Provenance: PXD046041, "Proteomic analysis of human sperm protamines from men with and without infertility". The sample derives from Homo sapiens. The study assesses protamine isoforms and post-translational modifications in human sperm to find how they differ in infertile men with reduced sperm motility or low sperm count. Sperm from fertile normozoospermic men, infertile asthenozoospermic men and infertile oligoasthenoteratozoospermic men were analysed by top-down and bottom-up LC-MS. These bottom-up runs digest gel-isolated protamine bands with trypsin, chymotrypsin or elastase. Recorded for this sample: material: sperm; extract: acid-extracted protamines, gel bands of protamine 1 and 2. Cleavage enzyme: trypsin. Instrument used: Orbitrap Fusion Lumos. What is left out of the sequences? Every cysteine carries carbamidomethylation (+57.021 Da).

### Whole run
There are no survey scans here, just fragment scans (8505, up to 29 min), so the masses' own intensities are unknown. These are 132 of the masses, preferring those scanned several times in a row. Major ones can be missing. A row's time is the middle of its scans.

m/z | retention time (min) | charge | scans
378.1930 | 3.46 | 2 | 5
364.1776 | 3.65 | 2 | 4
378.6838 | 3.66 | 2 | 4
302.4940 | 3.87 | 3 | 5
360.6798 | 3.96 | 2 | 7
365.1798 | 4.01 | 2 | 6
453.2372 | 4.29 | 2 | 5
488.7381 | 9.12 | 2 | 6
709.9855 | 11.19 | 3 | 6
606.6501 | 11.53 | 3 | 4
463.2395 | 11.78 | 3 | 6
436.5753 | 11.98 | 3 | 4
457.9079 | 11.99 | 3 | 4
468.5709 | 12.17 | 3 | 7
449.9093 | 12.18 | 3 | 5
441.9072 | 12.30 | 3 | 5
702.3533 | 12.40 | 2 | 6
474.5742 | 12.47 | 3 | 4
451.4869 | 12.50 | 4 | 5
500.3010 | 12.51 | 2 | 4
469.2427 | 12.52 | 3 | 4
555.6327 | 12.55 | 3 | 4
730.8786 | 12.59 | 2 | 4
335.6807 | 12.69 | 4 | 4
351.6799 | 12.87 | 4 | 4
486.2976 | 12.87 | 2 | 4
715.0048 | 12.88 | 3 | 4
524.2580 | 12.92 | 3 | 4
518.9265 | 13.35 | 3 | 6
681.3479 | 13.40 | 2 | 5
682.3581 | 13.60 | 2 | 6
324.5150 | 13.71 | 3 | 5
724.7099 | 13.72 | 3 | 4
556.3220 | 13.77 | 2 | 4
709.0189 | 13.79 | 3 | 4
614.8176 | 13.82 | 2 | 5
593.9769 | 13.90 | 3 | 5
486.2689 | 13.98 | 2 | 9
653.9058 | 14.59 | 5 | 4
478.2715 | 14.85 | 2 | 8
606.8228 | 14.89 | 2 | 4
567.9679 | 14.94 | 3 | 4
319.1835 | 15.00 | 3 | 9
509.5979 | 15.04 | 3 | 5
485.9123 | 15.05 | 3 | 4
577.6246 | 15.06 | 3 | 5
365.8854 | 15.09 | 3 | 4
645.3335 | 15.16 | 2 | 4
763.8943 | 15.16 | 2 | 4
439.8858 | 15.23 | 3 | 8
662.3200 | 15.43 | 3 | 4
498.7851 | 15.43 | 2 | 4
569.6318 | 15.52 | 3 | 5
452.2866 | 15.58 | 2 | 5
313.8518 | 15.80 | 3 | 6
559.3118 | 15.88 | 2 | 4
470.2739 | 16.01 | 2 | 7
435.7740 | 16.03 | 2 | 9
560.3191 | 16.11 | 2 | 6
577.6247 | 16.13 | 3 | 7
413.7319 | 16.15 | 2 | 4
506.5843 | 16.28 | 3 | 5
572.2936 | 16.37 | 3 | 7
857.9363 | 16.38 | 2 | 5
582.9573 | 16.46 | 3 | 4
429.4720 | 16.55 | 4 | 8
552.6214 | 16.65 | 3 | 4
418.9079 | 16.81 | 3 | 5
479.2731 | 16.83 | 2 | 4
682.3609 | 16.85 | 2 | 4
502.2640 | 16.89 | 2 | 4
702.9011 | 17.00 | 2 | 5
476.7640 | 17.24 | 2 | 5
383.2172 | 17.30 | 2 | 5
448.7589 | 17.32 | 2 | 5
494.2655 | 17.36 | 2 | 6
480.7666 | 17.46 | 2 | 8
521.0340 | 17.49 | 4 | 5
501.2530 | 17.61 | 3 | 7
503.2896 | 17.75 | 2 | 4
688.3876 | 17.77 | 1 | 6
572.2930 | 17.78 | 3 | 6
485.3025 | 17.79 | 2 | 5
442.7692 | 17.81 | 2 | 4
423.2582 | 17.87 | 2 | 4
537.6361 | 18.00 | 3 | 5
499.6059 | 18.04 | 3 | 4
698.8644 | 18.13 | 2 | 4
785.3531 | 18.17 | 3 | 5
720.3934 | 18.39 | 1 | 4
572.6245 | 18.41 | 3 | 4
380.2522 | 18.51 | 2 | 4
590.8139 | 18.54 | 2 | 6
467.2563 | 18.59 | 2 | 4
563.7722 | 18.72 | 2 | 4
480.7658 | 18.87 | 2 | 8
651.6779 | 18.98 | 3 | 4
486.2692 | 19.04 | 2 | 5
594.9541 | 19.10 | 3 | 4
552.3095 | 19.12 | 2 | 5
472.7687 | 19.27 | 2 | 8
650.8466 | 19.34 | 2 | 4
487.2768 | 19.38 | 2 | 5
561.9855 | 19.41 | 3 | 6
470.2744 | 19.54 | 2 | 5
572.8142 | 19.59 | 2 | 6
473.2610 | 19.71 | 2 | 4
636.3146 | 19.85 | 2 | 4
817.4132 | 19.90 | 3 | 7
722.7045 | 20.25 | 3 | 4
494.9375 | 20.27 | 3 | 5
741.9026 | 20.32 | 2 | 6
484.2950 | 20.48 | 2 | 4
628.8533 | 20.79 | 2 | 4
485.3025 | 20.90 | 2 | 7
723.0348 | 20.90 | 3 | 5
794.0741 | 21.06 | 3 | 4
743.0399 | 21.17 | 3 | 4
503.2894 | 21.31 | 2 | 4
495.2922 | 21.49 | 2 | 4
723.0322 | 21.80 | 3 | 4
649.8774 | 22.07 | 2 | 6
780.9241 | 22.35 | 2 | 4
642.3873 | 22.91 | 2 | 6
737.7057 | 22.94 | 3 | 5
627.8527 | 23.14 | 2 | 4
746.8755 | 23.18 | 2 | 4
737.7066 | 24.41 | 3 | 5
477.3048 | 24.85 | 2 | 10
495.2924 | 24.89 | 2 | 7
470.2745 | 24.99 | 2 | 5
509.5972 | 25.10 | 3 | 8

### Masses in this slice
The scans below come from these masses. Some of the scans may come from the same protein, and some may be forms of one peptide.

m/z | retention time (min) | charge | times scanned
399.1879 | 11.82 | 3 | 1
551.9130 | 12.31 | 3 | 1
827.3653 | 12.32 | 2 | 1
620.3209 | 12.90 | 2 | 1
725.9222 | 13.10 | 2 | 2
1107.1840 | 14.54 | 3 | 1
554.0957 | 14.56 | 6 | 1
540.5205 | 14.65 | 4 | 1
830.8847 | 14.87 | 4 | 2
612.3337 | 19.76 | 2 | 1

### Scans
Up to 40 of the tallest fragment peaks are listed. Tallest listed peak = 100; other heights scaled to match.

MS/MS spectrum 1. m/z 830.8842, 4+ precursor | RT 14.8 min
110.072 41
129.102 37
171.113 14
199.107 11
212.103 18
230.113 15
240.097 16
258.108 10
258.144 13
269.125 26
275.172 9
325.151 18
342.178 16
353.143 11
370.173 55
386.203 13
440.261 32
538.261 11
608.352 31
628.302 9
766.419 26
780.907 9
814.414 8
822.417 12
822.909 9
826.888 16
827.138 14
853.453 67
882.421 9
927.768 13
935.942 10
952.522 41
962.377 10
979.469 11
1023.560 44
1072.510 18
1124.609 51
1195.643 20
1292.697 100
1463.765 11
Annotated peaks:
  110.072 immonium H
  129.102 y1-H2O
  1072.510 y19(2+)
  240.097 b2-H2O
  230.113 a2
  258.144 y2-NH3
  386.203 y3-H2O
  979.469 y17(2+)
  258.108 b2
  935.942 y16(2+)
  628.302 y5
  275.172 y2
Possible peptides:
1. QEPWHGENAKGESGQSTN[Deamidated]REQDLLSHEQK - 25%
2. QEPWHGENAKGESGQSTNREQ[Deamidated]DLLSHEQK - 15%
3. QEPWHGENAKGESGQ[Deamidated]STNREQDLLSHEQK - 15%

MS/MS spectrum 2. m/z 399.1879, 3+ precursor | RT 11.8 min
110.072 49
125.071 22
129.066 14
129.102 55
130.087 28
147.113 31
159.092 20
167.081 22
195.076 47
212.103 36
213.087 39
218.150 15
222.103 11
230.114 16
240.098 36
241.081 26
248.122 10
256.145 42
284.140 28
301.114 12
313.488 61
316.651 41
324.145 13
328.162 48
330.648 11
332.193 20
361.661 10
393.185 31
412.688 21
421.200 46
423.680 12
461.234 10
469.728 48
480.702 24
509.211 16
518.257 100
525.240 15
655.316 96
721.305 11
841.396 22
Annotated peaks:
  518.257 y5
  655.316 y6
  313.488 y8(3+)
  129.102 y1-H2O
  110.072 immonium H
  328.162 y6(2+)
  469.728 y8(2+)
  421.200 y7(2+)
  256.145 internal PW-CO
  240.098 b2-H2O
  393.185 precursor-H2O(3+)
  147.113 y1
  284.140 internal PW
  130.087 y1-NH3
  241.081 b2-NH3
  480.702 b8-H2O(2+)
  841.396 y7
  412.688 y7-NH3(2+)
  159.092 immonium W
  332.193 y3
  230.114 a2
  218.150 y2
  525.240 y9-H2O(2+)
  324.145 internal WH
  423.680 b7-H2O(2+)
  301.114 internal GEN
  721.305 internal PWHGEN
  330.648 b5-H2O(2+)
  461.234 y4
Possible peptides:
1. QEPWHGENAK - 99%

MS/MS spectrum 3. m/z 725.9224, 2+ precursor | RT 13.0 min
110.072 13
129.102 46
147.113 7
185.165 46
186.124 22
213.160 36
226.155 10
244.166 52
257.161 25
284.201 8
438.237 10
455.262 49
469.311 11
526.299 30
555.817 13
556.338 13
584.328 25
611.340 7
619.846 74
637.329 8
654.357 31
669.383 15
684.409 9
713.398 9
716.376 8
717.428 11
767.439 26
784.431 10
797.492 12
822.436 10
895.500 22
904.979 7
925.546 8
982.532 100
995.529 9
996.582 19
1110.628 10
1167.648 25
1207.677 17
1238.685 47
Annotated peaks:
  982.532 y9
  619.846 y12(2+)
  244.166 y2
  455.262 y4
  1238.685 y12
  129.102 y1-H2O
  185.165 a2
  213.160 b2
  654.357 y6
  526.299 y5
  767.439 y7
  1167.648 y11
  584.328 y11(2+)
  257.161 internal AGK
  186.124 internal GK
  895.500 y8
  996.582 b10
  1207.677 b12
  669.383 y13(2+)
  555.817 y10(2+)
  797.492 b8
  469.311 b5
  1110.628 y10
  226.155 y2-H2O
  438.237 y4-NH3
  684.409 b7
  637.329 y6-NH3
  925.546 b9
  147.113 y1
Possible peptides:
1. LVAGKSQIQAPNPK - 99%

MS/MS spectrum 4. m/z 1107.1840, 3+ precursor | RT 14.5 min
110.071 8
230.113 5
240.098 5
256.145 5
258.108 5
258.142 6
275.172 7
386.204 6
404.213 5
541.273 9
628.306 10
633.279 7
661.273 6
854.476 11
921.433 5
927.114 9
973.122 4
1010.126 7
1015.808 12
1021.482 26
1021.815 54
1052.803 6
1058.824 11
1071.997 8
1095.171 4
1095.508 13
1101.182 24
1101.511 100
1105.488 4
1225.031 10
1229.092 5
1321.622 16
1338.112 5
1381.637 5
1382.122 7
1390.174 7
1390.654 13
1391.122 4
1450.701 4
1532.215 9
Annotated peaks:
  1101.511 precursor-NH3(3+)
  1021.815 y27(3+) 13C
  1021.482 y27(3+)
  1101.182 precursor-H2O(3+)
  1321.622 y24(2+)
  854.476 y7
  1225.031 b22-NH3(2+)
  628.306 y5
  541.273 y4
  110.071 immonium H
  1071.997 y19(2+)
  275.172 y2
  661.273 b5-NH3
  386.204 y3-H2O
  258.142 y2-NH3
  1381.637 b25-NH3(2+)
  258.108 b2
  1338.112 b24-NH3(2+)
  404.213 y3
  230.113 a2
  240.098 b2-H2O
Possible peptides:
1. QEPWHGENAKGESGQSTNREQDLLSHEQK - 90%

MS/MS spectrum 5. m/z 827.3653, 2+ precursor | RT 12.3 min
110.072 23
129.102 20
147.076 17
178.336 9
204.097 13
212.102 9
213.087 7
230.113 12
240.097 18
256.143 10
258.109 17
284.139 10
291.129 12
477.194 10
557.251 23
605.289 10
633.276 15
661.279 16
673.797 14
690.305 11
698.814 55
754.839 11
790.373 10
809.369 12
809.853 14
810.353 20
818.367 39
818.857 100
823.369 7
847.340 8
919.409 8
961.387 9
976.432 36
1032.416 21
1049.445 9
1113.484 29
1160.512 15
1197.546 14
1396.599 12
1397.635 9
Compared with scan 2, this peptide measures about 458.17 Da heavier. Moved by the same mass: that scan's y1 to 605.289 (y6 here), y3 to 790.373 (y8 here), y4 to 919.409 (y9 here), y5 to 976.432 (y10 here), y6 to 1113.484 (y11 here).
Annotated peaks:
  818.857 precursor-NH3(2+)
  698.814 y13(2+)
  818.367 precursor-H2O(2+)
  976.432 y10
  1113.484 y11
  557.251 y11(2+)
  110.072 immonium H
  1032.416 b9-NH3
  240.097 b2-H2O
  258.109 b2
  147.076 y1
  661.279 b5-NH3
  1160.512 b10-NH3
  673.797 b12-NH3(2+)
  204.097 y2
  230.113 a2
  291.129 y3
  690.305 y13-NH3(2+)
  477.194 y5
  284.139 internal PW
  605.289 y6
  790.373 y8
  256.143 internal PW-CO
  961.387 b8-NH3
  1049.445 b9
  847.340 b7-NH3
  919.409 y9
Possible peptides:
1. QEPWHGENAKGESGQ - 99%

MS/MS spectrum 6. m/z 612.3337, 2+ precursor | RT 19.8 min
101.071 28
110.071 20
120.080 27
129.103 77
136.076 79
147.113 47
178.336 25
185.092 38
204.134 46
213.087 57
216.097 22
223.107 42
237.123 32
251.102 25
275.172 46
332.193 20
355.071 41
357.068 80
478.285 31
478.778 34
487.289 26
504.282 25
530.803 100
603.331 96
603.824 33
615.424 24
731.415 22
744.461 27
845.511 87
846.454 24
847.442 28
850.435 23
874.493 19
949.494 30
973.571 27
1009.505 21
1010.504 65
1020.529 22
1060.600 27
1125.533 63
Annotated peaks:
  530.803 y10(2+)
  603.331 precursor-H2O(2+)
  845.511 y8
  136.076 immonium Y
  129.103 y1-H2O
  147.113 y1
  275.172 y3
  204.134 y2
  223.107 a2
  478.778 y9-NH3(2+)
  603.824 precursor-NH3(2+)
  478.285 y9-H2O(2+)
  949.494 b8
  101.071 immonium Q
  744.461 y7
  973.571 y9
  1060.600 y10
  487.289 y9(2+)
  251.102 b2
  615.424 y6
  850.435 b7
  216.097 internal SQ
  1020.529 b9
Possible peptides:
1. YSQTEKLVAGK - 99%

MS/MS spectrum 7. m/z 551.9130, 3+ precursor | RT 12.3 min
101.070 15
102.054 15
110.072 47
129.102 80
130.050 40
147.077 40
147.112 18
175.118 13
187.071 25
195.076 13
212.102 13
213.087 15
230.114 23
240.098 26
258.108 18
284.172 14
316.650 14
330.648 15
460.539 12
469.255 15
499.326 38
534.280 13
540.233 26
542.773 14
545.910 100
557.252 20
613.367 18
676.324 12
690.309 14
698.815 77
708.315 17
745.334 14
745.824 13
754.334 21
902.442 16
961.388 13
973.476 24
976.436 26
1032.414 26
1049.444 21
Same neutral mass as scan 5, in a different charge state and at about the same time. Recurring here: that scan's b2, b9, y1, y10, y11(2+) and y13(2+).
Annotated peaks:
  545.910 precursor-H2O(3+)
  698.815 y13(2+)
  110.072 immonium H
  147.077 y1
  130.050 y1-NH3
  1032.414 b9-NH3
  240.098 b2-H2O
  976.436 y10
  187.071 y2-NH3
  230.114 a2
  754.334 b14(2+)
  1049.444 b9
  557.252 y11(2+)
  258.108 b2
  330.648 b5-H2O(2+)
  101.070 a1
  102.054 immonium E
  745.334 b14-H2O(2+)
  690.309 y13-NH3(2+)
  961.388 b8-NH3
  745.824 b14-NH3(2+)
  676.324 y7
Possible peptides:
1. QEPWHGENAKGESGQ - 90%

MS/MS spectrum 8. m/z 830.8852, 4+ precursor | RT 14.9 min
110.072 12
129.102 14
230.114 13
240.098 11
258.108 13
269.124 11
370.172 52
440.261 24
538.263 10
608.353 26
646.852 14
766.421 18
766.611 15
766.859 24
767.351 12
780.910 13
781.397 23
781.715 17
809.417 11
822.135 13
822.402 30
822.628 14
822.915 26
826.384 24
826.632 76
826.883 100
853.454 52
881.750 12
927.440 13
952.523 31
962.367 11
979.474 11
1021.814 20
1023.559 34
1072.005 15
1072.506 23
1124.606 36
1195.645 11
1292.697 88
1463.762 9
Annotated peaks:
  826.883 precursor-NH3(4+) 13C
  826.632 precursor-NH3(4+)
  826.384 precursor-H2O(4+)
  766.859 y27(4+) 13C
  1072.506 y19(2+)
  1021.814 y27(3+)
  781.715 y21(3+)
  766.611 y27(4+)
  129.102 y1-H2O
  927.440 y25(3+)
  230.114 a2
  258.108 b2
  881.750 y24(3+)
  110.072 immonium H
  979.474 y17(2+)
  240.098 b2-H2O
Possible peptides:
1. QEPWHGENAKGESGQSTN[Deamidated]REQDLLSHEQK - 20%
2. QEPWHGENAKGESGQSTNREQ[Deamidated]DLLSHEQK - 10%
3. QEPWHGENAKGESGQ[Deamidated]STNREQDLLSHEQK - 10%
4. QEPWHGENAKGESGQSTNREQDLLSHEQ[Deamidated]K - 10%

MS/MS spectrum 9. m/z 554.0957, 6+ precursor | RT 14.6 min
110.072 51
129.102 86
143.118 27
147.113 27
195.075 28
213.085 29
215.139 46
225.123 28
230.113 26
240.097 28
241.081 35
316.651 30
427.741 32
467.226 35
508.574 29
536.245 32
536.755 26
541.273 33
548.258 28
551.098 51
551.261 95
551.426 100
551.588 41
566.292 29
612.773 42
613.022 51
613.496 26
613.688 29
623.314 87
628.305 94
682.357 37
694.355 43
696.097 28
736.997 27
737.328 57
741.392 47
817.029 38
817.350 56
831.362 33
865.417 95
Annotated peaks:
  551.426 precursor-NH3(6+) 13C
  551.261 precursor-NH3(6+)
  628.305 y5
  129.102 y1-H2O
  551.098 precursor-H2O(6+)
  110.072 immonium H
  741.392 y6
  551.588 precursor-NH3(6+) 13C2
  467.226 internal LSHE
  241.081 b2-NH3
  541.273 y4
  427.741 y7(2+)
  240.097 b2-H2O
  147.113 y1
  230.113 a2
Possible peptides:
1. QEPWHGENAKGESGQSTNREQDLLSHEQK - 60%

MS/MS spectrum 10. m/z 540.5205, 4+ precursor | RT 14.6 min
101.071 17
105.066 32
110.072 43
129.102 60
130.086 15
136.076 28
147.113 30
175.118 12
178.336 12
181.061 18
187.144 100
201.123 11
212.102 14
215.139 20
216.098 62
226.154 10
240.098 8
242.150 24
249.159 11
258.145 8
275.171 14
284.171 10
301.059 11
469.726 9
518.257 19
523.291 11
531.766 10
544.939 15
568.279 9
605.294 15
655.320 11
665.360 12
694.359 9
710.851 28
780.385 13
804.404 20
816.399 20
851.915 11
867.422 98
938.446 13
Relative to scan 2, this peptide measures about 963.51 Da heavier. Recurring here: that scan's y1, y5, y6 and y8(2+).
Annotated peaks:
  216.098 b2
  129.102 y1-H2O
  110.072 immonium H
  147.113 y1
  710.851 y12(2+)
  816.399 y14(2+)
  518.257 y5
  101.071 immonium Q
  130.086 y1-NH3
  938.446 y8
  851.915 y15(2+)
  201.123 y2-NH3
  655.320 y6
  469.726 y8(2+)
  568.279 y15(3+)
Possible peptides:
1. SQIQAPNPKQEPWHGENAK - 90%

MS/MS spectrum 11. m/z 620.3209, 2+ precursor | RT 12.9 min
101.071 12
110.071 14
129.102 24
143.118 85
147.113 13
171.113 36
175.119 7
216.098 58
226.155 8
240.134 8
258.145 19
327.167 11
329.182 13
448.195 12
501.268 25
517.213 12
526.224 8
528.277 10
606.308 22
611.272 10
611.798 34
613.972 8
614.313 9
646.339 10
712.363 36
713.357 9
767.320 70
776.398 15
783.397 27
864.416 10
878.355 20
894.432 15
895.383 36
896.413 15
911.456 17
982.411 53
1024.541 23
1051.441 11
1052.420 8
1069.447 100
Annotated peaks:
  216.098 b2
  712.363 y6
  783.397 y7
  501.268 y4
  1024.541 y9
  911.456 y8
  894.432 y8-NH3
  329.182 b3
  101.071 immonium Q
  528.277 b5
Possible peptides:
1. SQIQAPNPKQE - 99%

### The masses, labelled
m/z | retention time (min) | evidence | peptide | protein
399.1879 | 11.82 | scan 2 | QEPWHGENAK | SEMG1
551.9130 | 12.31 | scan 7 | QEPWHGENAKGESGQ | SEMG1
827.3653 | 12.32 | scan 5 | QEPWHGENAKGESGQ | SEMG1
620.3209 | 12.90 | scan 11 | SQIQAPNPKQE | SEMG1
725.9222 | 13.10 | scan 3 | LVAGKSQIQAPNPK | SEMG1
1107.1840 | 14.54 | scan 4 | QEPWHGENAKGESGQSTNREQDLLSHEQK | SEMG1
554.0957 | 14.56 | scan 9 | QEPWHGENAKGESGQSTNREQDLLSHEQK (uncertain) | SEMG1, if the peptide is right
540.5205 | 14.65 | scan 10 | SQIQAPNPKQEPWHGENAK | SEMG1
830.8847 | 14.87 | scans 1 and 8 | QEPWHGENAKGESGQSTN[Deamidated]REQDLLSHEQK (only a guess) | SEMG1, if the peptide is right
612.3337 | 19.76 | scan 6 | YSQTEKLVAGK | SEMG1

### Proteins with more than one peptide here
- Scans 2, 3, 4, 5, 6, 7, 10 and 11: 7 peptides of Semenogelin-1 (SEMG1, P04279). These scans cover residues 375-423 of its 462 residues. Scans 1, 8 and 9 may belong here too.